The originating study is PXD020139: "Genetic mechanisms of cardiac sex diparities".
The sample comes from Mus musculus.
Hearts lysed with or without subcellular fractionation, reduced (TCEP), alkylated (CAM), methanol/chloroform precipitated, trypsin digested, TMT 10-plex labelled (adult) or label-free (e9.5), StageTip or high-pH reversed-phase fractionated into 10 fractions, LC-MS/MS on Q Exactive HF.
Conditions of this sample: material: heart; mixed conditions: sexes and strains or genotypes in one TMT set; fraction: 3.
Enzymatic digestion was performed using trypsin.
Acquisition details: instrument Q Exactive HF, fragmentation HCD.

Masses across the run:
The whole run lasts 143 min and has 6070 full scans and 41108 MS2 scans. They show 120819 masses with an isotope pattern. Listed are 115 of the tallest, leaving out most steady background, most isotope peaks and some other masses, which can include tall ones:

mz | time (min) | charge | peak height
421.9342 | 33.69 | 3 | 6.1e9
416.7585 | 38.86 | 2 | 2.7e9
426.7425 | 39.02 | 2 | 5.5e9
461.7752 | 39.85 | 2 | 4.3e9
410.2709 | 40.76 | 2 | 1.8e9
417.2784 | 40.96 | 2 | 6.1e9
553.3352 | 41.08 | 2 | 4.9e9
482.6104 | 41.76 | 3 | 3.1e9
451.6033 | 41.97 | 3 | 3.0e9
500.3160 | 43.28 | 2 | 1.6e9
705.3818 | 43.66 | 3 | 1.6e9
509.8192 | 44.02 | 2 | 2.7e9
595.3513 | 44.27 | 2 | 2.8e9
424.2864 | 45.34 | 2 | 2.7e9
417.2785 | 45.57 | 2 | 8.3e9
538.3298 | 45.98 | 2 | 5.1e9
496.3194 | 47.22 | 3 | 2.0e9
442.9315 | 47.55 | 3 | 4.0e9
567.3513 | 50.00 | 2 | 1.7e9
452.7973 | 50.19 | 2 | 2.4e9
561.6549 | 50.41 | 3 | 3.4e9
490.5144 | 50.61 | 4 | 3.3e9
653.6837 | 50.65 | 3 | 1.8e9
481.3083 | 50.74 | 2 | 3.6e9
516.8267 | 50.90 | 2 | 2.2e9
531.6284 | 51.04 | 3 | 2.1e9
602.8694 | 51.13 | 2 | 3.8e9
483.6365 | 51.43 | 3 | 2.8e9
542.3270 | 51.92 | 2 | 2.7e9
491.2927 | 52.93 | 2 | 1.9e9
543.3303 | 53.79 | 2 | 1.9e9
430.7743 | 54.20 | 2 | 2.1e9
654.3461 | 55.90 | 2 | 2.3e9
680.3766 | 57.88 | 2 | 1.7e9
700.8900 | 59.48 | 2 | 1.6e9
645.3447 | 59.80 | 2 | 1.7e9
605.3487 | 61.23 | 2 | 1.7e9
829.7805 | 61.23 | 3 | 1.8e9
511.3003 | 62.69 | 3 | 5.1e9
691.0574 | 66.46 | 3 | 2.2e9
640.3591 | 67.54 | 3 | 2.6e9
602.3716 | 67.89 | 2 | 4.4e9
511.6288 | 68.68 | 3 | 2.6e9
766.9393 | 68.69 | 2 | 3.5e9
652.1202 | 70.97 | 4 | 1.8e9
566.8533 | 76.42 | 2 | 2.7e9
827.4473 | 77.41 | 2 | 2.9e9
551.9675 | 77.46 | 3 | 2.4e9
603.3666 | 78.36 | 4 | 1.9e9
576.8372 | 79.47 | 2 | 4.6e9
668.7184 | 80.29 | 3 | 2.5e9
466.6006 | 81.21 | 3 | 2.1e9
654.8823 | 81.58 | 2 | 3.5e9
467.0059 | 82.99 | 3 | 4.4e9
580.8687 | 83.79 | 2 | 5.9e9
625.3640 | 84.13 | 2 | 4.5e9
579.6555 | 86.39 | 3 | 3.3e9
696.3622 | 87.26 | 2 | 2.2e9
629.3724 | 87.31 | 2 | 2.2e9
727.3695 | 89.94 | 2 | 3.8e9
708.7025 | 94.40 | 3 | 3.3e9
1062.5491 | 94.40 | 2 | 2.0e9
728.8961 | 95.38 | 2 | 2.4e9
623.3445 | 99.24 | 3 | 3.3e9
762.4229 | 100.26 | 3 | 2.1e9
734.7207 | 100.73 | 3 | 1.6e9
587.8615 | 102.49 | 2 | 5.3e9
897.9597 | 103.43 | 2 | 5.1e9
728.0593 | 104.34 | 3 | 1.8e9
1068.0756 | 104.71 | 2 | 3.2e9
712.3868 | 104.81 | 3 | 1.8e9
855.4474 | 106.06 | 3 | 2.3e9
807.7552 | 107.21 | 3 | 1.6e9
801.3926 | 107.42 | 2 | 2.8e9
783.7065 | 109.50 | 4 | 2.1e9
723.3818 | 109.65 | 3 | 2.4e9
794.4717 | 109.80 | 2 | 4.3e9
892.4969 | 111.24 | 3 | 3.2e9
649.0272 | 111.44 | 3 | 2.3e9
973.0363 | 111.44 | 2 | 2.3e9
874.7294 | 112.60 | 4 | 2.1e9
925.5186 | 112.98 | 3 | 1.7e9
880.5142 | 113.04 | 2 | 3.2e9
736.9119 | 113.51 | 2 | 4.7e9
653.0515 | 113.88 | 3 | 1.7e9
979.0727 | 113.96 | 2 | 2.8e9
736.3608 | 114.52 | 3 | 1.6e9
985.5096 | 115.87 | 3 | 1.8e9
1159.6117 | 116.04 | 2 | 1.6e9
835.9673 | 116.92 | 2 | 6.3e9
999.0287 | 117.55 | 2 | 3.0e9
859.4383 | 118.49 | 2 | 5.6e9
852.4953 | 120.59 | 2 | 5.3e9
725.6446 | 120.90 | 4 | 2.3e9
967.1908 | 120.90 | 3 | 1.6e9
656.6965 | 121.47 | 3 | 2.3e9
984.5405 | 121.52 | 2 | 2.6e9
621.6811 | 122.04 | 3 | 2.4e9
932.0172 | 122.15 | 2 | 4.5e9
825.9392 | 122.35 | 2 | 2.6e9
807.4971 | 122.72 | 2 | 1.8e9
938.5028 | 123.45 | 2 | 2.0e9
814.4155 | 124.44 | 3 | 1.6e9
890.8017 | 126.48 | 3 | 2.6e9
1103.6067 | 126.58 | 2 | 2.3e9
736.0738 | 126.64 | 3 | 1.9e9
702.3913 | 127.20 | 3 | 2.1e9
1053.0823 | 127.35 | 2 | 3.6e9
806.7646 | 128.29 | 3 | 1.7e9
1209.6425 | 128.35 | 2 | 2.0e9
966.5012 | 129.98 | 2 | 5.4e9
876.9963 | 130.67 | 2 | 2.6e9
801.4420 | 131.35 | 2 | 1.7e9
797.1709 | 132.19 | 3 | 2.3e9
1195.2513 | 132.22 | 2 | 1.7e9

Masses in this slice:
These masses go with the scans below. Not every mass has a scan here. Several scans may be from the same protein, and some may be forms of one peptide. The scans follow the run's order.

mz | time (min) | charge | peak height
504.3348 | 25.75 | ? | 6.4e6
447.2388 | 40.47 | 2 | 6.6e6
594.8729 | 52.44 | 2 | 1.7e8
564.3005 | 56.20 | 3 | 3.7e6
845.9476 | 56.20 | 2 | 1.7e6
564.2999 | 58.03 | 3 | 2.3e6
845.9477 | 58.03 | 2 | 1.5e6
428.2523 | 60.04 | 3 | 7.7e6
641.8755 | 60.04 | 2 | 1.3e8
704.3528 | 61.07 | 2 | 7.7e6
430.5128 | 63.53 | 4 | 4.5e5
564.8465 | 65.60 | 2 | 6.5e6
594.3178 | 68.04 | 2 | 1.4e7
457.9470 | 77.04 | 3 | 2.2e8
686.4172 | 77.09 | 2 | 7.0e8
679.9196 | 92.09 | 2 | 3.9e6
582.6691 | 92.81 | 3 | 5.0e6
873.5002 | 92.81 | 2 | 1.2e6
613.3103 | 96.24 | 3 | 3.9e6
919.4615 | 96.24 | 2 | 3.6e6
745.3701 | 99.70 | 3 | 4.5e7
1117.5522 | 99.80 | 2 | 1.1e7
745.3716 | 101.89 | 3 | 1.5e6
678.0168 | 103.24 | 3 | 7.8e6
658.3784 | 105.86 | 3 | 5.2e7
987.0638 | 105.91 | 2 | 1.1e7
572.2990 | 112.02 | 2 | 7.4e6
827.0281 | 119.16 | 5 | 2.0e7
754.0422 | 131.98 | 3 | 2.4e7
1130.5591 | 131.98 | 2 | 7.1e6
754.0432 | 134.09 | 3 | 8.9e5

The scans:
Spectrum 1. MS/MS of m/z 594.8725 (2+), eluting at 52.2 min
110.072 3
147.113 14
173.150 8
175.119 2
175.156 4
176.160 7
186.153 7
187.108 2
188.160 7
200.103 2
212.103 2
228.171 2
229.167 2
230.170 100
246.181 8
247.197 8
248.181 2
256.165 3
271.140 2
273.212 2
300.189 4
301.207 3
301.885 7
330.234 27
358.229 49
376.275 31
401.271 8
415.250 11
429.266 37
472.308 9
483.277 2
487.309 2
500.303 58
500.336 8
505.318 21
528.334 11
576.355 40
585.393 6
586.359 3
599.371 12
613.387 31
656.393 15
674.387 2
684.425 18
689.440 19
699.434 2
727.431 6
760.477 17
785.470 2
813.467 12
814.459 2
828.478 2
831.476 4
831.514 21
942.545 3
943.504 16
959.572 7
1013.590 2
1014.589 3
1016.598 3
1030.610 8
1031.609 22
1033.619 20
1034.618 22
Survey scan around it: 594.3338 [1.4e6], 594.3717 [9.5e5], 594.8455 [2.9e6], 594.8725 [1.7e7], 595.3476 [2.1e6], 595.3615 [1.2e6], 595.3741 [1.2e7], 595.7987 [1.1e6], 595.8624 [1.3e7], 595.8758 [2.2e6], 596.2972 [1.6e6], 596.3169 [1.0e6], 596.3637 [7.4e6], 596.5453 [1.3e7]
Ion assignments:
376.275: y1 +K(+229.16)
505.318: y2 +E
576.355: y3 +A
689.440: y4 +I
760.477: y5 +A
831.514: y6 +A
358.229: b1 +(+229.16)-Q
429.266: b2 +A
500.303: b3 +A
613.387: b4 +I
684.425: b5 +A
813.467: b6 +E
487.309: y2-H2O
483.277: b3-NH3
330.234: a1
401.271: a2
472.308: a3
585.393: a4
785.470: a6
586.359: precursor-NH3 2+
256.165: int(AAI)
230.170: intact tag
Candidate sequences:
* (+229.16)-QAAIAEK(+229.16) (confidence 99%)

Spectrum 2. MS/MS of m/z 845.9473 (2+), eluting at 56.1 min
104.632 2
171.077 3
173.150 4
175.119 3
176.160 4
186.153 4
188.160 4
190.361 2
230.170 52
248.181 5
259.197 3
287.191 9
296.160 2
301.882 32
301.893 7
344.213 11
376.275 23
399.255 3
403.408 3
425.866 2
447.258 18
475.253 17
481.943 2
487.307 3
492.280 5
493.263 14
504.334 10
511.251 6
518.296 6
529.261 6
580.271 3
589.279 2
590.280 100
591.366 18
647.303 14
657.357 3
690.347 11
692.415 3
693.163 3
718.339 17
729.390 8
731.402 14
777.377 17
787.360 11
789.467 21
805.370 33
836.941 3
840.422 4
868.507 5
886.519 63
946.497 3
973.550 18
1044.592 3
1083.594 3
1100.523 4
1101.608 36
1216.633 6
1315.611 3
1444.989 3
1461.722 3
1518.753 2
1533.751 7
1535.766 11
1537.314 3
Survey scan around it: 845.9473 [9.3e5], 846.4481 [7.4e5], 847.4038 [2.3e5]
Ion assignments:
376.275: y1 +K(+229.16)
504.334: y2 +Q
591.366: y3 +S
692.415: y4 +T
789.467: y5 +P
886.519: y6 +P
973.550: y7 +S
1044.592: y8 +A
1101.608: y9 +G
1216.633: y10 +N(+0.98)
287.191: b1 +(+229.16)-G
344.213: b2 +G
475.253: b3 +M
590.280: b4 +N(+0.98)
647.303: b5 +G
718.339: b6 +A
805.370: b7 +S
1100.523: b10 +PPT
1315.611: b12 +SQ
487.307: y2-NH3
868.507: y6-H2O
1083.594: y9-H2O
787.360: b7-H2O
259.197: a1
447.258: a3
690.347: a6
777.377: a7
836.941: precursor-H2O 2+
296.160: int(PPT)
511.251: int(PPTSQ)
230.170: intact tag
Candidate sequences:
* (+229.16)-GGMN(+0.98)GASPPTSQK(+229.16) (confidence 99%)

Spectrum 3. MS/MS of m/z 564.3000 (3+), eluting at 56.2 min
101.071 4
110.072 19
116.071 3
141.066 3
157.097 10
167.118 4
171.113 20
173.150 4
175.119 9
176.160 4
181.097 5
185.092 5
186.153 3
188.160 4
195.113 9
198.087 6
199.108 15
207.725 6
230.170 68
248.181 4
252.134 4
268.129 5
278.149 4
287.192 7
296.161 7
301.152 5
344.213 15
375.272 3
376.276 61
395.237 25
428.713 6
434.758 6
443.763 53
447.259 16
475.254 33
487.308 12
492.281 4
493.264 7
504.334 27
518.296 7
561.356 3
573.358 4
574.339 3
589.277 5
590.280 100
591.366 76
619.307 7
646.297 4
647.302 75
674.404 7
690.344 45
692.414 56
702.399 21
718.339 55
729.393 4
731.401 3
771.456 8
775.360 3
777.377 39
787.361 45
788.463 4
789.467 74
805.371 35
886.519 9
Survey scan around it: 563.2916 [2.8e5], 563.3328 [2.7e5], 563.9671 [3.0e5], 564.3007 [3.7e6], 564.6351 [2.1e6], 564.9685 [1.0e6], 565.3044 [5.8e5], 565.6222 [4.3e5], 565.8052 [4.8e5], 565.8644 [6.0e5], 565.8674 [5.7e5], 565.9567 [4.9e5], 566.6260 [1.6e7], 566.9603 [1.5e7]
Same neutral mass as scan 2, at another charge and at about the same time. Shared peaks include that scan's b6, b7, y1, y2, y3, y4, y5 and y6.
Ion assignments:
376.276: y1 +K(+229.16)
504.334: y2 +Q
591.366: y3 +S
692.414: y4 +T
789.467: y5 +P
395.237: y5 2+
886.519: y6 +P
443.763: y6 2+
287.192: b1 +(+229.16)-G
344.213: b2 +G
475.254: b3 +M
590.280: b4 +N(+0.98)
647.302: b5 +G
718.339: b6 +A
805.371: b7 +S
487.308: y2-NH3
573.358: y3-H2O
574.339: y3-NH3
674.404: y4-H2O
771.456: y5-H2O
434.758: y6-H2O 2+
787.361: b7-H2O
447.259: a3
619.307: a5
690.344: a6
777.377: a7
157.097: int(SP-CO)
167.118: int(PP-CO)
171.113: int(PT-CO)
181.097: int(PT-H2O)
185.092: int(SP)
195.113: int(PP)
199.108: int(PT)
278.149: int(PPT-H2O)
296.161: int(PPT)
101.071: Imm-Q
230.170: intact tag
Candidate sequences:
* (+229.16)-GGMN(+0.98)GASPPTSQK(+229.16) (confidence 99%)

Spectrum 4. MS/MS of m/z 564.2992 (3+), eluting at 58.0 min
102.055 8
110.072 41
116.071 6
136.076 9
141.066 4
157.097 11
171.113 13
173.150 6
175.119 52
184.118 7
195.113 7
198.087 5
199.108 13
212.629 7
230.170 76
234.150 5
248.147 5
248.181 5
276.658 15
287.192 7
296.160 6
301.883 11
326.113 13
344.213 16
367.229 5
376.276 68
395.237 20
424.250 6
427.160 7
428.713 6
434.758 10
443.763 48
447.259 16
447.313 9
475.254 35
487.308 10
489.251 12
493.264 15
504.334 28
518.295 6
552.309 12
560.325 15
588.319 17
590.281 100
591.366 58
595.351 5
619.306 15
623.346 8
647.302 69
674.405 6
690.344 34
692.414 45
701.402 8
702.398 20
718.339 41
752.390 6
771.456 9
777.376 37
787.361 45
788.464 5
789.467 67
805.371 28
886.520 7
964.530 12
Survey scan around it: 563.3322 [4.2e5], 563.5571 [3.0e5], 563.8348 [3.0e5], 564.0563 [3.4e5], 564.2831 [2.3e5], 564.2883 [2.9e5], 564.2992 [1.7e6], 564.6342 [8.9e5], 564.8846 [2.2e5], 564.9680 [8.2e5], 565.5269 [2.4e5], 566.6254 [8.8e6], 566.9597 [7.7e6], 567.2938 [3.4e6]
The same precursor as scan 3, but 2 min later. Recurring here: that scan's y1, y2, y3, y4, y5, y5 2+, y6 and y6 2+.
Ion assignments:
376.276: y1 +K(+229.16)
504.334: y2 +Q
591.366: y3 +S
692.414: y4 +T
789.467: y5 +P
395.237: y5 2+
886.520: y6 +P
443.763: y6 2+
287.192: b1 +(+229.16)-G
344.213: b2 +G
475.254: b3 +M
590.281: b4 +N(+0.98)
647.302: b5 +G
718.339: b6 +A
805.371: b7 +S
487.308: y2-NH3
674.405: y4-H2O
771.456: y5-H2O
434.758: y6-H2O 2+
787.361: b7-H2O
447.259: a3
619.306: a5
690.344: a6
777.376: a7
171.113: int(PT-CO)
195.113: int(PP)
199.108: int(PT)
296.160: int(PPT)
230.170: intact tag
Candidate sequences:
* (+229.16)-GGMN(+0.98)GASPPTSQK(+229.16) (confidence 99%)

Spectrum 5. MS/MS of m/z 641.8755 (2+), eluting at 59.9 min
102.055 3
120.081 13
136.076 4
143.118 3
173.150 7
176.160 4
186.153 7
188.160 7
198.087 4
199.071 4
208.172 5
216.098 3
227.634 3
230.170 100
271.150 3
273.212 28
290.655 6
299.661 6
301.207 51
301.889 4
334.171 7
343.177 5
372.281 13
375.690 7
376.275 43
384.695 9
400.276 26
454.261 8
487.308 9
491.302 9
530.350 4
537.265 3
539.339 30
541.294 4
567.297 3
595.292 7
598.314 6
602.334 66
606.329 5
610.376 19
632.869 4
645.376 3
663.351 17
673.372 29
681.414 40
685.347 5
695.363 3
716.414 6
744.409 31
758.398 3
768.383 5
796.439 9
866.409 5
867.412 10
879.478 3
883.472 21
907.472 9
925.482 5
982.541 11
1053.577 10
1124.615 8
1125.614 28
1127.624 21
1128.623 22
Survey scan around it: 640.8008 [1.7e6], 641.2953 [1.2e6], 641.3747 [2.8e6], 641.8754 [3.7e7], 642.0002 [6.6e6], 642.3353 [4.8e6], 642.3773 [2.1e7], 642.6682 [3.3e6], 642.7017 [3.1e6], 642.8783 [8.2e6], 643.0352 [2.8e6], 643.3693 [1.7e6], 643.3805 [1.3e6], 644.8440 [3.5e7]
Ion assignments:
376.275: y1 +K(+229.16)
539.339: y2 +Y
610.376: y3 +A
681.414: y4 +A
796.439: y5 +D
883.472: y6 +S
982.541: y7 +V
301.207: b1 +(+229.16)-A
400.276: b2 +V
487.308: b3 +S
602.334: b4 +D
673.372: b5 +A
744.409: b6 +A
907.472: b7 +Y
273.212: a1
372.281: a2
645.376: a5
716.414: a6
879.478: a7
632.869: precursor-H2O 2+
136.076: Imm-Y
230.170: intact tag
Candidate sequences:
* (+229.16)-AVSDAAYK(+229.16) (confidence 99%)

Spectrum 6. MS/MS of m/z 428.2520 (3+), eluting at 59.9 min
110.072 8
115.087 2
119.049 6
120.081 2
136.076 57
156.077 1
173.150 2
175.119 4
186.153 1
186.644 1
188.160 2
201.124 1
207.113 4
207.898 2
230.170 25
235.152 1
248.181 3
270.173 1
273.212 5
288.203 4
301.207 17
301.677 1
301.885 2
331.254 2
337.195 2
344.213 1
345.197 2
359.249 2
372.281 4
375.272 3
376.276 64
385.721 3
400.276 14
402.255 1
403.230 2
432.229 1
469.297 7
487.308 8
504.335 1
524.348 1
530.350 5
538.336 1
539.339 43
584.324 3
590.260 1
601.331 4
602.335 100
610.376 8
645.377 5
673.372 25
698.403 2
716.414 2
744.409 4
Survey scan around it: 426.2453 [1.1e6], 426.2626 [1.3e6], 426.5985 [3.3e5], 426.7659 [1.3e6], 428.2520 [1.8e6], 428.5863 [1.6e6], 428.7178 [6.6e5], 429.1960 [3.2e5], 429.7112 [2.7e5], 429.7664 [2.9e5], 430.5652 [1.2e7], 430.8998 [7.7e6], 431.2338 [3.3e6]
The same neutral mass as scan 5, at another charge and at about the same time. Shared peaks include that scan's b2, b3, b4, b5, b6, y1, y2 and y3.
Ion assignments:
376.276: y1 +K(+229.16)
539.339: y2 +Y
270.173: y2 2+
610.376: y3 +A
301.207: b1 +(+229.16)-A
400.276: b2 +V
487.308: b3 +S
602.335: b4 +D
673.372: b5 +A
744.409: b6 +A
359.249: y1-NH3
469.297: b3-H2O
584.324: b4-H2O
273.212: a1
372.281: a2
645.377: a5
716.414: a6
136.076: Imm-Y
230.170: intact tag
Candidate sequences:
* (+229.16)-AVSDAAYK(+229.16) (confidence 99%)

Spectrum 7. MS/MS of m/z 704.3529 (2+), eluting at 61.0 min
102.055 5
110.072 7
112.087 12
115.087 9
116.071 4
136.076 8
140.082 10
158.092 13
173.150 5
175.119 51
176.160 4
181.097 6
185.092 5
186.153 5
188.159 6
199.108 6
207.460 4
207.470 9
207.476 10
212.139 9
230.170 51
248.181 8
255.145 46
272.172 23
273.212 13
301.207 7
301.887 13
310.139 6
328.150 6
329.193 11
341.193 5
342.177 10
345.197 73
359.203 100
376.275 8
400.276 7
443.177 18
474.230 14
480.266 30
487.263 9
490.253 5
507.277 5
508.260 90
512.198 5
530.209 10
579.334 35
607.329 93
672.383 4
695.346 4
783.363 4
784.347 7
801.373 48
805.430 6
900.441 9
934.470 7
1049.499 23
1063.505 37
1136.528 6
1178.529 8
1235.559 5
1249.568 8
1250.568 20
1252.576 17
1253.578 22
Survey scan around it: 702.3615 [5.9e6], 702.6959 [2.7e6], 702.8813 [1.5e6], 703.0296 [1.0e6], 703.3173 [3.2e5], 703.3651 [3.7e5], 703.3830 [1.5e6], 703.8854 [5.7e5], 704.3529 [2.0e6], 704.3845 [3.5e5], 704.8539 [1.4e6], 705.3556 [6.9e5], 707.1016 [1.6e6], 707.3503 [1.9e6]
Ion assignments:
175.119: y1 +R
272.172: y2 +P
359.203: y3 +S
474.230: y4 +D
801.373: y7 +PTE
900.441: y8 +V
1063.505: y9 +Y
345.197: b1 +(+229.16)-D
508.260: b2 +Y
607.329: b3 +V
805.430: b5 +PT
934.470: b6 +E
1049.499: b7 +D
1136.528: b8 +S
158.092: y1-NH3
255.145: y2-NH3
341.193: y3-H2O
342.177: y3-NH3
783.363: y7-H2O
784.347: y7-NH3
490.253: b2-H2O
480.266: a2
579.334: a3
695.346: precursor-H2O 2+
181.097: int(PT-H2O)
185.092: int(SP)
199.108: int(PT)
310.139: int(PTE-H2O)
328.150: int(PTE)
443.177: int(PTED)
530.209: int(PTEDS)
102.055: Imm-E
112.087: Imm-R-NH3
136.076: Imm-Y
230.170: intact tag
Candidate sequences:
* (+229.16)-DYVPTEDSPR (confidence 99%)

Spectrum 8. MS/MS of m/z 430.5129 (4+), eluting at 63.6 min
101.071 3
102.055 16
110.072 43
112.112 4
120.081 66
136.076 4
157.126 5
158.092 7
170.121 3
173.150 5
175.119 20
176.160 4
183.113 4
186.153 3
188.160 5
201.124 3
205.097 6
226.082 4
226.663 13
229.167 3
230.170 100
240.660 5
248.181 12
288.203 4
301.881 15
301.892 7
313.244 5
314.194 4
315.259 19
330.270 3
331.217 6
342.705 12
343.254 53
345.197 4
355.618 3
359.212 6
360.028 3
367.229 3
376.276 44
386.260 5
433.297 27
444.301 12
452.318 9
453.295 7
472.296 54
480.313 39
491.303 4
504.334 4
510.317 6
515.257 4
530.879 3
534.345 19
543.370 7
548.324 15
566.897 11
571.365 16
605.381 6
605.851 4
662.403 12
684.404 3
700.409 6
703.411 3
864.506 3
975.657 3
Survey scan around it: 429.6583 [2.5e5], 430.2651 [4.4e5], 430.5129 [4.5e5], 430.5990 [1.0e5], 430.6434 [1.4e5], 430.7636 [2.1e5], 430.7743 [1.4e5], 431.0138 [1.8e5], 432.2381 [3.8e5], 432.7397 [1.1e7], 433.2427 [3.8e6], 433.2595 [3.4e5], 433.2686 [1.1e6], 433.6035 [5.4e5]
Ion assignments:
376.276: y1 +K(+229.16)
491.303: y2 +D
548.324: y3 +G
453.295: y4 2+ +K(+229.16)
510.317: y5 2+ +N
343.254: b1 +(+229.16)-L
472.296: b2 +E
571.365: b3 +V
700.409: b4 +E
315.259: a1
444.301: a2
543.370: a3
102.055: Imm-E
230.170: intact tag
Candidate sequences:
* (+229.16)-LEVENK(+229.16)GDK(+229.16) (confidence 99%)
Apparently also in the isolation window: (+229.16)-IHFGATGK(+229.16) [z=3] - y2 433.297, b2 480.313, y3 534.345, y4 605.381, y5 662.403, b4 684.404

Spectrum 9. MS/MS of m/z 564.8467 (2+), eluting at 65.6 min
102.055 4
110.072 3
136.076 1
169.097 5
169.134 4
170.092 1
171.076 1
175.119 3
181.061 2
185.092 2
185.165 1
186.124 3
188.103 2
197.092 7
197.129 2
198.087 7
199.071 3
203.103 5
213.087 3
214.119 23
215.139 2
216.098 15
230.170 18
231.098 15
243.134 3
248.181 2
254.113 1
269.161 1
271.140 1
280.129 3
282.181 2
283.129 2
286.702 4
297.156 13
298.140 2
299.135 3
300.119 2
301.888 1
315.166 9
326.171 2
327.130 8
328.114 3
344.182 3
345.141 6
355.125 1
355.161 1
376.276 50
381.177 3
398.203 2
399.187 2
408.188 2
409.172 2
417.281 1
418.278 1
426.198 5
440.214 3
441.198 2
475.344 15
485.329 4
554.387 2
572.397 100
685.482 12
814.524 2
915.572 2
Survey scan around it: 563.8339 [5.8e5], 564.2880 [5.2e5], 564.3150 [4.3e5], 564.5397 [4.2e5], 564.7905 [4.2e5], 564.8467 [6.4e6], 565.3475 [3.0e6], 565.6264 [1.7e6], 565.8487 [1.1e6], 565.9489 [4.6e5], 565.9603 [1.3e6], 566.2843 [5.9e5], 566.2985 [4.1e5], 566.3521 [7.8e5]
Ion assignments:
376.276: y1 +K(+229.16)
475.344: y2 +V
572.397: y3 +P
685.482: y4 +L
814.524: y5 +E
915.572: y6 +T
214.119: b2 +VN
315.166: b3 +T
554.387: y3-H2O
197.092: b2-NH3
297.156: b3-H2O
298.140: b3-NH3
426.198: b4-H2O
186.124: a2
169.134: int(PV-CO)
188.103: int(NT-CO)
197.129: int(PV)
198.087: int(NT-H2O)
203.103: int(TE-CO)
213.087: int(TE-H2O)
215.139: int(EL-CO)
216.098: int(NT)
231.098: int(TE)
243.134: int(EL)
326.171: int(TEL-H2O)
327.130: int(NTE-H2O)
344.182: int(TEL)
345.141: int(NTE)
102.055: Imm-E
230.170: intact tag
Candidate sequences:
* VNTELPVK(+229.16) (confidence 99%)

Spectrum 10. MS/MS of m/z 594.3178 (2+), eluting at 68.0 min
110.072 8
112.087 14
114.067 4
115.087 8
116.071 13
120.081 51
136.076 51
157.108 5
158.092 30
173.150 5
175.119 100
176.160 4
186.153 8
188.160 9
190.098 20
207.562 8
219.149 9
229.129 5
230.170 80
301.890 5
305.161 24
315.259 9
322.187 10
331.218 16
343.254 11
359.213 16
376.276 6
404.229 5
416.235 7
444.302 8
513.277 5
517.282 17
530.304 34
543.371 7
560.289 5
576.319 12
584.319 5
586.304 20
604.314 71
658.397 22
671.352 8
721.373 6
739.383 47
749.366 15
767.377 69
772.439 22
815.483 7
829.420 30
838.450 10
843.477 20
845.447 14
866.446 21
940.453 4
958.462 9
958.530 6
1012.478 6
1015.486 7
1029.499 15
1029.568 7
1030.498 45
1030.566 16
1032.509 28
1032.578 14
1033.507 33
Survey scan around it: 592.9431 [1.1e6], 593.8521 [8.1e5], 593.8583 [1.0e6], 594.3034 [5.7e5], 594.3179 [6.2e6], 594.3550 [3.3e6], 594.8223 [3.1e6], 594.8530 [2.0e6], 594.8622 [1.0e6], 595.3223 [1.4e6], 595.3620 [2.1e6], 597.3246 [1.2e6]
Ion assignments:
175.119: y1 +R
322.187: y2 +F
584.319: y4 +YV
671.352: y5 +S
829.420: y7 +GT
359.213: b1 +(+229.16)-E
416.235: b2 +G
517.282: b3 +T
604.314: b4 +S
767.377: b5 +Y
866.446: b6 +V
157.108: y1-H2O
158.092: y1-NH3
305.161: y2-NH3
404.229: y3-NH3
586.304: b4-H2O
749.366: b5-H2O
331.218: a1
576.319: a4
739.383: a5
838.450: a6
112.087: Imm-R-NH3
120.081: Imm-F
136.076: Imm-Y
230.170: intact tag
Candidate sequences:
* (+229.16)-EGTSYVFR (confidence 99%)

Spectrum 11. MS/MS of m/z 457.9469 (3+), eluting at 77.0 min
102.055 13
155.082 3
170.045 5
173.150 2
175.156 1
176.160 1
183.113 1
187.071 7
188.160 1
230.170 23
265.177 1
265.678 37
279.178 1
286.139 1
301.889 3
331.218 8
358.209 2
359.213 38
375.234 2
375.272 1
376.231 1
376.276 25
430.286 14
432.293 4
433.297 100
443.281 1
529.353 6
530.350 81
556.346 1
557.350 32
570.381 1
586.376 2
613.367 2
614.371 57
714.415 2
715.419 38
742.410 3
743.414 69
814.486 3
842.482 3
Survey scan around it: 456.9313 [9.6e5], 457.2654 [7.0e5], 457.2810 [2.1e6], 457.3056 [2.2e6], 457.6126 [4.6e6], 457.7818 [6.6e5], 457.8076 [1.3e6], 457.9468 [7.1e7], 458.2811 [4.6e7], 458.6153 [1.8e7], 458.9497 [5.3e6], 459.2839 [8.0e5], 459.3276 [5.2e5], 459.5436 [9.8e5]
Ion assignments:
376.276: y1 +K(+229.16)
433.297: y2 +G
530.350: y3 +P
265.678: y3 2+
359.213: b1 +(+229.16)-E
557.350: b3 +VV
614.371: b4 +G
743.414: b5 +E
842.482: b6 +V
331.218: a1
430.286: a2
529.353: a3
586.376: a4
715.419: a5
814.486: a6
155.082: int(PG)
187.071: int(GE)
286.139: int(VGE)
102.055: Imm-E
230.170: intact tag
Candidate sequences:
* (+229.16)-EVVGEVPGK(+229.16) (confidence 99%)

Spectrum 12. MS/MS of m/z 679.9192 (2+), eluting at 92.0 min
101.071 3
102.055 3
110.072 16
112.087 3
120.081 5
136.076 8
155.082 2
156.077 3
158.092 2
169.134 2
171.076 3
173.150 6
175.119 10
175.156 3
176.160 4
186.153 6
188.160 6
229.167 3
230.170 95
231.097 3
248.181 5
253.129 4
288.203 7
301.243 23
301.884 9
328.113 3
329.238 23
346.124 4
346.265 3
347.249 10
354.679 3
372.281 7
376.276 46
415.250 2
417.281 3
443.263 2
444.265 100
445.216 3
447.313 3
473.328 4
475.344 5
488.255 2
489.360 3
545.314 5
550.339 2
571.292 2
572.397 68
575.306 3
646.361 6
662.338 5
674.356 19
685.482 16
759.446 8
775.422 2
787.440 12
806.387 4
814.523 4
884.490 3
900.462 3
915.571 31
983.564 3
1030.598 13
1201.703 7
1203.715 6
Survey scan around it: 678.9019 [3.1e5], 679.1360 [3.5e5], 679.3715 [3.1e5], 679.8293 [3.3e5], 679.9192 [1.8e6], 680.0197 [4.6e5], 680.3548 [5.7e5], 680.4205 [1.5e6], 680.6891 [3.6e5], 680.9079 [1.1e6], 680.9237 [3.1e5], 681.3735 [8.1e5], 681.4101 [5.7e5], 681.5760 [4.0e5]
Against scan 9, the neutral mass is about 230.14 Da heavier. Shared peaks include that scan's y1, y2, y3, y4, y5 and y6. Shifted by that mass: scan 9's b2 to 444.265, b3 to 545.314.
Ion assignments:
376.276: y1 +K(+229.16)
475.344: y2 +V
572.397: y3 +P
685.482: y4 +L
814.523: y5 +E
915.571: y6 +T
1030.598: y7 +N(+0.98)
329.238: b1 +(+229.16)-V
444.265: b2 +N(+0.98)
545.314: b3 +T
674.356: b4 +E
787.440: b5 +L
884.490: b6 +P
983.564: b7 +V
301.243: a1
646.361: a4
759.446: a5
231.097: int(TE)
328.113: int(N(+0.98)TE-H2O)
346.124: int(N(+0.98)TE)
102.055: Imm-E
230.170: intact tag
Candidate sequences:
* (+229.16)-VN(+0.98)TELPVK(+229.16) (confidence 99%)

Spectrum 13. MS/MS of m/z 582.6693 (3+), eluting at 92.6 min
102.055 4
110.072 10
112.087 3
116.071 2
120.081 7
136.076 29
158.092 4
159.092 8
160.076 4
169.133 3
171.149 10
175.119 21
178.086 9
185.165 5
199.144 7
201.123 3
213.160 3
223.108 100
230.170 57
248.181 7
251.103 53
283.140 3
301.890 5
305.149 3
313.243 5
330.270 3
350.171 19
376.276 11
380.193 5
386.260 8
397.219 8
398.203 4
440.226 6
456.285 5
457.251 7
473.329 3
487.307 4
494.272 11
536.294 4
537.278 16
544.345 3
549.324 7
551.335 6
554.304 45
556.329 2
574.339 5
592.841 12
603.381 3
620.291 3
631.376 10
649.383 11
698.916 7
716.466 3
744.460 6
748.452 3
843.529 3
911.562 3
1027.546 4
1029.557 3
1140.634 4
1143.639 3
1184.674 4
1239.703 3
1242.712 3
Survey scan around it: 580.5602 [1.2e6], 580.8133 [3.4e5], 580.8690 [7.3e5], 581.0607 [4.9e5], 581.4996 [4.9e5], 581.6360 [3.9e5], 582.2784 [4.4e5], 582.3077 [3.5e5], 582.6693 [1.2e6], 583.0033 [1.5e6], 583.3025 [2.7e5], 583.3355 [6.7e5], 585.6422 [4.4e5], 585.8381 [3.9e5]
Ion assignments:
175.119: y1 +R
457.251: y4 +PGQ
554.304: y5 +P
911.562: y6 +K(+229.16)
456.285: y6 2+
549.324: y7 2+ +W
1184.674: y8 +S
592.841: y8 2+
649.383: y9 2+ +L
698.916: y10 2+ +V
748.452: y11 2+ +V
251.103: b2 +SY
350.171: b3 +V
158.092: y1-NH3
440.226: y4-NH3
537.278: y5-NH3
223.108: a2
171.149: int(VV-CO)
185.165: int(VL-CO)
199.144: int(VV)
201.123: int(LS)
213.160: int(VL)
283.140: int(PGQ)
380.193: int(PPGQ)
544.345: int(WK(+229.16))
631.376: int(SWK(+229.16))
744.460: int(LSWK(+229.16))
112.087: Imm-R-NH3
136.076: Imm-Y
159.092: Imm-W
230.170: intact tag
Candidate sequences:
* SYVVLSWK(+229.16)PPGQR (confidence 99%)

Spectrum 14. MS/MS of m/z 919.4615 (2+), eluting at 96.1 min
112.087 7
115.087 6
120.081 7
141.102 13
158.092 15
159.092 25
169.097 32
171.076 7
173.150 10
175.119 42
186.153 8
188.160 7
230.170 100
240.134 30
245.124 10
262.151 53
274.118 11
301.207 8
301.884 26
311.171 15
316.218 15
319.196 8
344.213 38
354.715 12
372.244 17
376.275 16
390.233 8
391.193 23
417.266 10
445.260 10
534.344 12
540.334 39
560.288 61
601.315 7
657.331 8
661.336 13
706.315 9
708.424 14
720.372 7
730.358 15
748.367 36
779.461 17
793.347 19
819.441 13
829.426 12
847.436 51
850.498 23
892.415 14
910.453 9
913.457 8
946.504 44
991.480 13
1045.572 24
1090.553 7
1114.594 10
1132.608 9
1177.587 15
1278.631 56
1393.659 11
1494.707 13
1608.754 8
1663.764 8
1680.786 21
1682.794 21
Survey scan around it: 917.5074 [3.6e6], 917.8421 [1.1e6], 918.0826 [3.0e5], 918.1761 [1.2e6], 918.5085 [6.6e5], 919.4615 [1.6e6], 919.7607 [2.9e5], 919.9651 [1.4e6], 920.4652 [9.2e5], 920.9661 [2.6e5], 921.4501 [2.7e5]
Ion assignments:
175.119: y1 +R
262.151: y2 +S
391.193: y3 +E
706.315: y5 +WE
793.347: y6 +S
892.415: y7 +V
991.480: y8 +V
1090.553: y9 +V
1177.587: y10 +S
1278.631: y11 +T
1393.659: y12 +D
1494.707: y13 +T
344.213: b1 +(+229.16)-N
445.260: b2 +T
560.288: b3 +D
661.336: b4 +T
748.367: b5 +S
847.436: b6 +V
946.504: b7 +V
1045.572: b8 +V
1132.608: b9 +S
158.092: y1-NH3
245.124: y2-NH3
730.358: b5-H2O
829.426: b6-H2O
1114.594: b9-H2O
316.218: a1
417.266: a2
720.372: a5
819.441: a6
910.453: precursor-H2O 2+
274.118: int(SW)
112.087: Imm-R-NH3
159.092: Imm-W
230.170: intact tag
Candidate sequences:
* (+229.16)-NTDTSVVVSWEESR (confidence 99%)

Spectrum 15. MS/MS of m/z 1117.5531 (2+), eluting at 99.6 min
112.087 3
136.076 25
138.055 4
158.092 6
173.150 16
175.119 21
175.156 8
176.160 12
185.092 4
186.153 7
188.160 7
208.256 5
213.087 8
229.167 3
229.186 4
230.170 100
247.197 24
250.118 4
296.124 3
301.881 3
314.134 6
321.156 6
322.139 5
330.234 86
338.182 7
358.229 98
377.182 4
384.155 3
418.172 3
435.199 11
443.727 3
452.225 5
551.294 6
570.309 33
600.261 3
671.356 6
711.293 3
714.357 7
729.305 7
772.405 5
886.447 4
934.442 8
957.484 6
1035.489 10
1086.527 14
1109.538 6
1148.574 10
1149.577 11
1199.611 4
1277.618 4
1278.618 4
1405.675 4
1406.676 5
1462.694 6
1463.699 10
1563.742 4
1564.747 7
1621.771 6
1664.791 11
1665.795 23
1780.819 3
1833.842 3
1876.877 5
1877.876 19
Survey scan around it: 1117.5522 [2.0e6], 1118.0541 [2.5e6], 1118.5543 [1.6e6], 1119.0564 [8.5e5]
Ion assignments:
175.119: y1 +R
338.182: y2 +Y
452.225: y3 +N
551.294: y4 +V
714.357: y5 +Y
934.442: y7 +GY
1035.489: y8 +T
1148.574: y9 +I
1277.618: y10 +E
1405.675: y12 +GA
1462.694: y13 +G
1563.742: y14 +T
1664.791: y15 +T
1876.877: y17 +PD
358.229: b1 +(+229.16)-Q
570.309: b3 +PD
671.356: b4 +T
772.405: b5 +T
886.447: b7 +GG
957.484: b8 +A
1086.527: b9 +E
1199.611: b10 +I
158.092: y1-NH3
321.156: y2-NH3
435.199: y3-NH3
1665.795: b14-H2O
330.234: a1
185.092: int(PD-CO)
213.087: int(PD)
296.124: int(PDT-H2O)
314.134: int(PDT)
322.139: int(TGY)
377.182: int(YVN)
384.155: int(GYY)
112.087: Imm-R-NH3
136.076: Imm-Y
230.170: intact tag
1149.577: y9 M+1
1278.618: y10 M+1
1406.676: y12 M+1
1463.699: y13 M+1
1564.747: y14 M+1
Candidate sequences:
* (+229.16)-QPDTTGGAEITGYYVNYR (confidence 99%)

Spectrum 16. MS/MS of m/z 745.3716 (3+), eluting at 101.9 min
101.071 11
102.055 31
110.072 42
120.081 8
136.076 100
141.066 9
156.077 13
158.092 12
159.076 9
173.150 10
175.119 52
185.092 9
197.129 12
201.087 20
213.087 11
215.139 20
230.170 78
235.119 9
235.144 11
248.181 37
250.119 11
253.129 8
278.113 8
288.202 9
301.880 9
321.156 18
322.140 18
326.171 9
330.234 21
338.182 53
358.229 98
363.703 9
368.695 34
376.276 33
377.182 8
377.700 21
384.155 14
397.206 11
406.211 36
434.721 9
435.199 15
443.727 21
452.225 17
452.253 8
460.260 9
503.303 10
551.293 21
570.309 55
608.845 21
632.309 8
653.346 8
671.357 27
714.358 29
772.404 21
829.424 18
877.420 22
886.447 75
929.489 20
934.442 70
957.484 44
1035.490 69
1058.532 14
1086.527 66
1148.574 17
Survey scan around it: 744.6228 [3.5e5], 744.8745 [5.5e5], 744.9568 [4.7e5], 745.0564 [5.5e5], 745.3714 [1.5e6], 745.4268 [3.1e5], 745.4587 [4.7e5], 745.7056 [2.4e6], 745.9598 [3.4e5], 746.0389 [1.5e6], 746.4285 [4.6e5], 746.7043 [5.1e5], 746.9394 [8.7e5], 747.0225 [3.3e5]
Same neutral mass as scan 15, in a different charge state, but 2 min later. The peaks in common include that scan's y1, y2, y3, y4, y5, y7, y8 and y9.
Ion assignments:
175.119: y1 +R
338.182: y2 +Y
452.225: y3 +N
551.293: y4 +V
714.358: y5 +Y
877.420: y6 +Y
934.442: y7 +G
1035.490: y8 +T
1148.574: y9 +I
358.229: b1 +(+229.16)-Q
570.309: b3 +PD
671.357: b4 +T
772.404: b5 +T
829.424: b6 +G
886.447: b7 +G
957.484: b8 +A
1086.527: b9 +E
158.092: y1-NH3
321.156: y2-NH3
435.199: y3-NH3
653.346: b4-H2O
330.234: a1
929.489: a8
1058.532: a9
141.066: int(TG-H2O)
159.076: int(TG)
185.092: int(PD-CO)
197.129: int(IT-H2O)
201.087: int(AE)
213.087: int(PD)
215.139: int(IT)
250.119: int(NY-CO)
278.113: int(NY)
322.140: int(TGY)
377.182: int(YVN)
384.155: int(GYY)
101.071: Imm-Q
102.055: Imm-E
136.076: Imm-Y
230.170: intact tag
Candidate sequences:
* (+229.16)-QPDTTGGAEITGYYVNYR (confidence 99%)

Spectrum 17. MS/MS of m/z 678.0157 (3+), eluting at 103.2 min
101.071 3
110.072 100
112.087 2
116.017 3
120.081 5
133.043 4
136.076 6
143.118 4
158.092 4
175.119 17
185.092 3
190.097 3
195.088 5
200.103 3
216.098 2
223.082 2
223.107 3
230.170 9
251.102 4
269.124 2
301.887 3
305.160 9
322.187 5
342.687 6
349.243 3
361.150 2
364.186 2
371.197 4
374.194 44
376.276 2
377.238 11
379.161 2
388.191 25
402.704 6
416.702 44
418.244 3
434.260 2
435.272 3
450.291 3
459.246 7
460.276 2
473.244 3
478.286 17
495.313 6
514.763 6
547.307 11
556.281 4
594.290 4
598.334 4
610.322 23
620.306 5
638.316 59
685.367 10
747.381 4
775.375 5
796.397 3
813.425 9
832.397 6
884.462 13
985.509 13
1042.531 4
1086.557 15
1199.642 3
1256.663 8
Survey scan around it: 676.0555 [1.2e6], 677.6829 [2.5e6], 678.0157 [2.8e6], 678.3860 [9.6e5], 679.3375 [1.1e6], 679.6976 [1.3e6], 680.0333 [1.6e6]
Ion assignments:
175.119: y1 +R
322.187: y2 +F
435.272: y3 +I
598.334: y4 +Y
685.367: y5 +S
813.425: y6 +Q
884.462: y7 +A
985.509: y8 +T
1086.557: y9 +T
1199.642: y10 +L
1256.663: y11 +G
377.238: b1 +(+229.16)-F
478.286: b2 +T
638.316: b3 +C(+57.02)
775.375: b4 +H
388.191: b4 2+
832.397: b5 +G
416.702: b5 2+
473.244: b6 2+ +L
158.092: y1-NH3
305.160: y2-NH3
418.244: y3-NH3
796.397: y6-NH3
460.276: b2-H2O
620.306: b3-H2O
514.763: b7-H2O 2+
349.243: a1
450.291: a2
610.322: a3
747.381: a4
195.088: int(HG)
200.103: int(AQ)
216.098: int(QS)
223.107: int(SY-CO)
251.102: int(SY)
361.150: int(QSY-H2O)
364.186: int(SYI)
379.161: int(QSY)
101.071: Imm-Q
110.072: Imm-H
112.087: Imm-R-NH3
120.081: Imm-F
133.043: Imm-C(cam)
136.076: Imm-Y
230.170: intact tag
Candidate sequences:
* (+229.16)-FTC(+57.02)HGLTTAQSYIFR via the M+1 peak (confidence 99%)

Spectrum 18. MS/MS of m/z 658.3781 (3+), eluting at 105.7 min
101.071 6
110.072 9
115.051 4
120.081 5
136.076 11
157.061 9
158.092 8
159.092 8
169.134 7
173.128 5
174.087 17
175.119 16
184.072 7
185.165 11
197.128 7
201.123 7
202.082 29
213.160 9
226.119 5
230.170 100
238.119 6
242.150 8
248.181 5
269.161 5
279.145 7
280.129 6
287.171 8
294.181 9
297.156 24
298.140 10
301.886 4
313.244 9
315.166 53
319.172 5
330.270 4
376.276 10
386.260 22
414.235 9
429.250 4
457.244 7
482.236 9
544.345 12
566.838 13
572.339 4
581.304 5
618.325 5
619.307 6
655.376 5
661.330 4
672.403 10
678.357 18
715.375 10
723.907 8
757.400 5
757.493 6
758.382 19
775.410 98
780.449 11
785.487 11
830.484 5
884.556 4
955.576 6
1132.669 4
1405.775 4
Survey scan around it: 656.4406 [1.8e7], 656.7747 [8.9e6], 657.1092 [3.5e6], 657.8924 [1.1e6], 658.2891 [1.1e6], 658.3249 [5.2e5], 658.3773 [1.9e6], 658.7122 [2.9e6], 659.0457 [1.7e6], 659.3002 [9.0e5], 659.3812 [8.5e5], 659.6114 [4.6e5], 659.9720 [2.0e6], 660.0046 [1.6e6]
Ion assignments:
175.119: y1 +R
319.172: y3 +SG
482.236: y4 +Y
581.304: y5 +V
678.357: y6 +P
775.410: y7 +P
1132.669: y8 +K(+229.16)
566.838: y8 2+
723.907: y10 2+ +QW
780.449: y11 2+ +L
202.082: b2 +NS
315.166: b3 +L
414.235: b4 +V
655.376: b6 +LQ
158.092: y1-NH3
661.330: y6-NH3
757.400: y7-H2O
758.382: y7-NH3
184.072: b2-H2O
297.156: b3-H2O
298.140: b3-NH3
174.087: a2
287.171: a3
169.134: int(PV-CO)
173.128: int(SL-CO)
185.165: int(LV-CO)
197.128: int(PV)
201.123: int(SL)
213.160: int(LV)
242.150: int(LQ)
294.181: int(PPV)
457.244: int(PPVY)
544.345: int(WK(+229.16))
672.403: int(QWK(+229.16))
785.487: int(LQWK(+229.16))
101.071: Imm-Q
136.076: Imm-Y
159.092: Imm-W
230.170: intact tag
Candidate sequences:
* NSLVLQWK(+229.16)PPVYSGR (confidence 99%)

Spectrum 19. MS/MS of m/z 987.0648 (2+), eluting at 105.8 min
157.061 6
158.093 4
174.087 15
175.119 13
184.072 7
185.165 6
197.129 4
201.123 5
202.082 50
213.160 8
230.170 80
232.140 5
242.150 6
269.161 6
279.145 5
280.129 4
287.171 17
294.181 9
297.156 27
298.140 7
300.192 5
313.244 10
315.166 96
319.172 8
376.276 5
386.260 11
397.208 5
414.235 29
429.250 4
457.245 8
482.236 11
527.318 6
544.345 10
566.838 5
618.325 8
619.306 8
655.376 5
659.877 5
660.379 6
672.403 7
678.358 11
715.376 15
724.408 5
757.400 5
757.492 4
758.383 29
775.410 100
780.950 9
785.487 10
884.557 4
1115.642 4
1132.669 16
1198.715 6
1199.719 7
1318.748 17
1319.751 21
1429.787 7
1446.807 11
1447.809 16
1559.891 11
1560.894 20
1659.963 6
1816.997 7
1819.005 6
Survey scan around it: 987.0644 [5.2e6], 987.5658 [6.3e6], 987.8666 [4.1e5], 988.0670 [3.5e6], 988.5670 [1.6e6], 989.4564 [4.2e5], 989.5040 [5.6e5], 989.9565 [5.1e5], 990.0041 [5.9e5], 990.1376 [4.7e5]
Same neutral mass as scan 18, in a different charge state and at about the same time. Shared peaks include that scan's b6, y1, y3, y4, y6, y7, y8 and y8 2+.
Ion assignments:
175.119: y1 +R
232.140: y2 +G
319.172: y3 +S
482.236: y4 +Y
678.358: y6 +PV
775.410: y7 +P
1132.669: y8 +K(+229.16)
566.838: y8 2+
1318.748: y9 +W
659.877: y9 2+
1446.807: y10 +Q
1559.891: y11 +L
202.082: b2 +NS
315.166: b3 +L
414.235: b4 +V
527.318: b5 +L
655.376: b6 +Q
1198.715: b8 +WK(+229.16)
158.093: y1-NH3
757.400: y7-H2O
758.383: y7-NH3
1115.642: y8-NH3
1429.787: y10-NH3
184.072: b2-H2O
297.156: b3-H2O
298.140: b3-NH3
397.208: b4-NH3
174.087: a2
287.171: a3
185.165: int(LV-CO)
197.129: int(PV)
201.123: int(SL)
213.160: int(LV)
242.150: int(LQ)
294.181: int(PPV)
300.192: int(SLV)
457.245: int(PPVY)
544.345: int(WK(+229.16))
672.403: int(QWK(+229.16))
785.487: int(LQWK(+229.16))
230.170: intact tag
660.379: y9 2+ M+1
1199.719: b8 M+1
1319.751: y9 M+1
1447.809: y10 M+1
1560.894: y11 M+1
Candidate sequences:
* NSLVLQWK(+229.16)PPVYSGR (confidence 99%)

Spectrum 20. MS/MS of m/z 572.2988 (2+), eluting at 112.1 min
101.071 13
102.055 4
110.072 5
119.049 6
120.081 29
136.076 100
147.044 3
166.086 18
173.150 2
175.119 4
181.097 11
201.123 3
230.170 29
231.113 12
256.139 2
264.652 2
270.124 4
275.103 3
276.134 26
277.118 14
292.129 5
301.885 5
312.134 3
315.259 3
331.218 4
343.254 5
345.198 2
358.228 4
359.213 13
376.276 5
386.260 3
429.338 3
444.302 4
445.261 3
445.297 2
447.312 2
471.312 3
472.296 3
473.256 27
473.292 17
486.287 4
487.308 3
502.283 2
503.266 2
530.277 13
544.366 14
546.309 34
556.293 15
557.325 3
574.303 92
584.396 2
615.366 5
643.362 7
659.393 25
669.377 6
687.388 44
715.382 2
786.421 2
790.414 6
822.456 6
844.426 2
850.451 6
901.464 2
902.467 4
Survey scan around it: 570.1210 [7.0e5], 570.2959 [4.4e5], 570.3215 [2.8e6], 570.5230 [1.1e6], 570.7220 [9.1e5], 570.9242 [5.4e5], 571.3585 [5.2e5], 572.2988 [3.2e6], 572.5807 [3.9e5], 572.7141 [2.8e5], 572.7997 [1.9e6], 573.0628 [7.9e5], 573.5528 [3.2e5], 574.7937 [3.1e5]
Ion assignments:
166.086: y1 +F
359.213: b1 +(+229.16)-E
473.256: b2 +N
574.303: b3 +T
687.388: b4 +L
850.451: b5 +Y
276.134: y2-H2O
277.118: y2-NH3
556.293: b3-H2O
669.377: b4-H2O
331.218: a1
445.261: a2
546.309: a3
659.393: a4
822.456: a5
292.129: int(YQ)
101.071: Imm-Q
102.055: Imm-E
120.081: Imm-F
136.076: Imm-Y
230.170: intact tag
Candidate sequences:
* (+229.16)-ENTLYQF (confidence 98%)

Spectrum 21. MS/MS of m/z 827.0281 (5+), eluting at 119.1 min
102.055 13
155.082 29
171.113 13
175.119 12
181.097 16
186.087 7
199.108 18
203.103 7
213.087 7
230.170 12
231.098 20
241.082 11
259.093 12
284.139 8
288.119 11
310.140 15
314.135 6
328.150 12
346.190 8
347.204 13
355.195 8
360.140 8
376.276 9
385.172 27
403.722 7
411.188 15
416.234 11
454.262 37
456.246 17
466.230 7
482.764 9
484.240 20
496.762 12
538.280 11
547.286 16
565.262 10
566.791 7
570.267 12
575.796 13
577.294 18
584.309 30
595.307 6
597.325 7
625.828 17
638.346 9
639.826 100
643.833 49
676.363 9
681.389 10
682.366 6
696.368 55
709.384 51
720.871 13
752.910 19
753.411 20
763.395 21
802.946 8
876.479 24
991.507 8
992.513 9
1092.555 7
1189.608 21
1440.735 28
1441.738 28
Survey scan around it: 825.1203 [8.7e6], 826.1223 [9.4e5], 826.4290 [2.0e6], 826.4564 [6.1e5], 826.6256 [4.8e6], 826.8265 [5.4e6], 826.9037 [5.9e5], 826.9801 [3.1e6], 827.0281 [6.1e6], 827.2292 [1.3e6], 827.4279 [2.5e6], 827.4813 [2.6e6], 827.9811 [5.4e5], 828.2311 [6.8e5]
Ion assignments:
175.119: y1 +R
347.204: y3 +AT
577.294: y5 +TE
676.363: y6 +V
763.395: y7 +S
876.479: y8 +L
991.507: y9 +D
1092.555: y10 +T
1189.608: y11 +P
595.307: y11 2+
643.833: y12 2+ +P
1440.735: y14 +PG
720.871: y14 2+
454.262: b2 +(+229.16)-SH
638.346: b4 +PS
709.384: b5 +A
355.195: b5 2+
403.722: b6 2+ +P
992.513: b7 +W
496.762: b7 2+
547.286: b8 2+ +T
575.796: b9 2+ +G
639.826: b10 2+ +Q
696.368: b11 2+ +I
752.910: b12 2+ +I
346.190: b5-H2O 2+
538.280: b8-H2O 2+
566.791: b9-H2O 2+
681.389: a5
155.082: int(PG)
171.113: int(PT-CO)
181.097: int(PT-H2O)
186.087: int(GQ)
199.108: int(PT)
203.103: int(TE-CO)
213.087: int(TE-H2O)
231.098: int(TE)
241.082: int(EE-H2O)
259.093: int(EE)
284.139: int(PW)
288.119: int(TEG)
310.140: int(EPT-H2O)
314.135: int(PTD)
328.150: int(EPT)
360.140: int(TEE)
385.172: int(PTEG)
411.188: int(PPTD)
484.240: int(PTEGV)
565.262: int(PGPPTD)
570.267: int(PWTGQ)
597.325: int(PTEGVI)
102.055: Imm-E
230.170: intact tag
753.411: b12 2+ M+1
1441.738: y14 M+1
Candidate sequences:
* (+229.16)-SHPSAPWTGQIIVTEEEPTEGVIPGPPTDLSVTEATR via the M+3 peak (confidence 99%)

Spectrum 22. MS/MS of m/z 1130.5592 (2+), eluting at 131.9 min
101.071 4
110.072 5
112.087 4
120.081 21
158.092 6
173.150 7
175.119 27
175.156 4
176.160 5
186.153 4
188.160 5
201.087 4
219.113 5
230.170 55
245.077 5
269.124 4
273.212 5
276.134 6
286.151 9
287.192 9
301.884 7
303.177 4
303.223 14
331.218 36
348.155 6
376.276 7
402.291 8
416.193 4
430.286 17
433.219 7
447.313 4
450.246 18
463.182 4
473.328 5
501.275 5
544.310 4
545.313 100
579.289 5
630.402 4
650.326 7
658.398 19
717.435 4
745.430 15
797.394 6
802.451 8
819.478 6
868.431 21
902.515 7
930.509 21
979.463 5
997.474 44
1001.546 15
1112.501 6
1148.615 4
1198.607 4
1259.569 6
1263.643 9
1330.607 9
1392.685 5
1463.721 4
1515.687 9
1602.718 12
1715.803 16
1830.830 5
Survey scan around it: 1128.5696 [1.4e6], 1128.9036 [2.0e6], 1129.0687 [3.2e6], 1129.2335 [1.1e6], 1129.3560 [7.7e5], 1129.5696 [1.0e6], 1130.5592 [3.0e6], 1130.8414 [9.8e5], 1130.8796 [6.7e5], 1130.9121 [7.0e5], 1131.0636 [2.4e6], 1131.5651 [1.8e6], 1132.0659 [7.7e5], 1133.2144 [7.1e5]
Ion assignments:
175.119: y1 +R
303.177: y2 +Q
450.246: y3 +F
579.289: y4 +E
650.326: y5 +A
797.394: y6 +F
868.431: y7 +A
997.474: y8 +E
1112.501: y9 +D
1259.569: y10 +F
1330.607: y11 +A
1515.687: y13 +GQ
1602.718: y14 +S
1715.803: y15 +L
1830.830: y16 +D
331.218: b1 +(+229.16)-T
430.286: b2 +V
545.313: b3 +D
658.398: b4 +L
745.430: b5 +S
802.451: b6 +G
930.509: b7 +Q
1001.546: b8 +A
1148.615: b9 +F
1263.643: b10 +D
1392.685: b11 +E
1463.721: b12 +A
158.092: y1-NH3
286.151: y2-NH3
433.219: y3-NH3
979.463: y8-H2O
303.223: a1
402.291: a2
630.402: a4
717.435: a5
902.515: a7
201.087: int(EA)
219.113: int(AF)
245.077: int(DE)
276.134: int(FQ)
348.155: int(EAF)
463.182: int(AFDE)
101.071: Imm-Q
112.087: Imm-R-NH3
120.081: Imm-F
230.170: intact tag
Candidate sequences:
* (+229.16)-TVDLSGQAFDEAFAEFQR (confidence 99%)

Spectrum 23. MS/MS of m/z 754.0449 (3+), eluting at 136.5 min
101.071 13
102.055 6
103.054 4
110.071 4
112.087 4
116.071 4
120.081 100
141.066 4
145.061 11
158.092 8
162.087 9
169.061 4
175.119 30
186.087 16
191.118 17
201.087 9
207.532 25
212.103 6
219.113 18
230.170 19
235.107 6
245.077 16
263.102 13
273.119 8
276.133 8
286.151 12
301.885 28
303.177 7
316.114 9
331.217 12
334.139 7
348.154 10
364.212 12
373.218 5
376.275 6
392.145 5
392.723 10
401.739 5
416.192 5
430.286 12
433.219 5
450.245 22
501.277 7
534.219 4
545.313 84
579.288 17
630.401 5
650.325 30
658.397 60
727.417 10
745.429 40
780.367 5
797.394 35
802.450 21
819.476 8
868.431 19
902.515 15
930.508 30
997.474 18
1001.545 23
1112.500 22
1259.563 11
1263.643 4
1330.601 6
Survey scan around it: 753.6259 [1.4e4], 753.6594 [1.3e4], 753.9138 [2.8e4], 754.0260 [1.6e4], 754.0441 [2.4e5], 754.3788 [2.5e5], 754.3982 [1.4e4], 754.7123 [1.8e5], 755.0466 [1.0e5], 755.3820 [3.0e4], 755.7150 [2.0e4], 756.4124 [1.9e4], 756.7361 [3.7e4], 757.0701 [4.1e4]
Same neutral mass as scan 22, at another charge, but 5 min later. The peaks in common include scan 22's y4, y5, y6, y7, y8, y9, y10 and y11.
Ion assignments:
175.119: y1 +R
303.177: y2 +Q
450.245: y3 +F
579.288: y4 +E
650.325: y5 +A
797.394: y6 +F
868.431: y7 +A
997.474: y8 +E
1112.500: y9 +D
1259.563: y10 +F
1330.601: y11 +A
331.217: b1 +(+229.16)-T
430.286: b2 +V
545.313: b3 +D
658.397: b4 +L
745.429: b5 +S
802.450: b6 +G
930.508: b7 +Q
1001.545: b8 +A
1263.643: b10 +FD
158.092: y1-NH3
286.151: y2-NH3
433.219: y3-NH3
780.367: y6-NH3
727.417: b5-H2O
630.401: a4
902.515: a7
145.061: int(SG)
186.087: int(GQ)
191.118: int(AF-CO)
201.087: int(EA)
219.113: int(AF)
235.107: int(FD-CO)
245.077: int(DE)
263.102: int(FD)
273.119: int(SGQ)
276.133: int(FQ)
316.114: int(DEA)
334.139: int(AFD)
348.154: int(EAF)
392.145: int(FDE)
101.071: Imm-Q
102.055: Imm-E
112.087: Imm-R-NH3
120.081: Imm-F
230.170: intact tag
Candidate sequences:
* (+229.16)-TVDLSGQAFDEAFAEFQR (confidence 99%)

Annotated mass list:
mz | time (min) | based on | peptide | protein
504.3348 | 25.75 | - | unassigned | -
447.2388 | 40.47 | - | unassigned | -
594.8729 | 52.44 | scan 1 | (+229.16)-QAAIAEK(+229.16) | Myom1
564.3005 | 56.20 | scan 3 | (+229.16)-GGMN(+0.98)GASPPTSQK(+229.16) | Myom1
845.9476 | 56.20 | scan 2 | (+229.16)-GGMN(+0.98)GASPPTSQK(+229.16) | Myom1
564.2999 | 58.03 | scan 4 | (+229.16)-GGMN(+0.98)GASPPTSQK(+229.16) | Myom1
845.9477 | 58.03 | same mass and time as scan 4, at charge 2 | (+229.16)-GGMN(+0.98)GASPPTSQK(+229.16) | Myom1
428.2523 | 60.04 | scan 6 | (+229.16)-AVSDAAYK(+229.16) | Myom1
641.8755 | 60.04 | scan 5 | (+229.16)-AVSDAAYK(+229.16) | Myom1
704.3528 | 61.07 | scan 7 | (+229.16)-DYVPTEDSPR | Myom1
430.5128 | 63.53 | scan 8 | (+229.16)-LEVENK(+229.16)GDK(+229.16) | Myom1
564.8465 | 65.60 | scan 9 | VNTELPVK(+229.16) | Myom1
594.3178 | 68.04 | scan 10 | (+229.16)-EGTSYVFR | Myom1
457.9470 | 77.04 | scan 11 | (+229.16)-EVVGEVPGK(+229.16) | Myom1
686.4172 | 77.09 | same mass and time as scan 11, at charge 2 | (+229.16)-EVVGEVPGK(+229.16) | Myom1
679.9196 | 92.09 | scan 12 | (+229.16)-VN(+0.98)TELPVK(+229.16) | Myom1
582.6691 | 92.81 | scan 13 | SYVVLSWK(+229.16)PPGQR | Myom1
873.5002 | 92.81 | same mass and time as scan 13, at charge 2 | SYVVLSWK(+229.16)PPGQR | Myom1
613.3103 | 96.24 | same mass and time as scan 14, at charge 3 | (+229.16)-NTDTSVVVSWEESR | Myom1
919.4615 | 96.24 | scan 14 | (+229.16)-NTDTSVVVSWEESR | Myom1
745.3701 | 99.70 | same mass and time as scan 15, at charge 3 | (+229.16)-QPDTTGGAEITGYYVNYR | Myom1
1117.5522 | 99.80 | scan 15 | (+229.16)-QPDTTGGAEITGYYVNYR | Myom1
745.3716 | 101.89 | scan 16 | (+229.16)-QPDTTGGAEITGYYVNYR | Myom1
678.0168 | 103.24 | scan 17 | (+229.16)-FTC(+57.02)HGLTTAQSYIFR via the M+1 peak | Myom1
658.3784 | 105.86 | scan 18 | NSLVLQWK(+229.16)PPVYSGR | Myom1
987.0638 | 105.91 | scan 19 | NSLVLQWK(+229.16)PPVYSGR | Myom1
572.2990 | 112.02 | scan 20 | (+229.16)-ENTLYQF | Myom1
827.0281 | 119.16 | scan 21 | (+229.16)-SHPSAPWTGQIIVTEEEPTEGVIPGPPTDLSVTEATR via the M+3 peak | Myom1
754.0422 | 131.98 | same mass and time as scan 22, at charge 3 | (+229.16)-TVDLSGQAFDEAFAEFQR | Myom1
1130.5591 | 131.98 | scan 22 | (+229.16)-TVDLSGQAFDEAFAEFQR | Myom1
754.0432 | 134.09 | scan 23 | (+229.16)-TVDLSGQAFDEAFAEFQR | Myom1

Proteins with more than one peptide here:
- Scans 1, 2, 3, 4, 5, 6, 7, 8, 9, 10, 11, 12, 13, 14, 15, 16, 17, 18, 19, 20, 21, 22 and 23: 16 peptides of Myomesin-1 (Myom1, Q62234). These scans cover residues 595-644, 666-673, 730-743, 776-790, 839-851, 938-964, 972-979, 985-991, 1035-1049, 1089-1096, 1156-1174, 1525-1542 and 1545-1551 of its 1667 residues.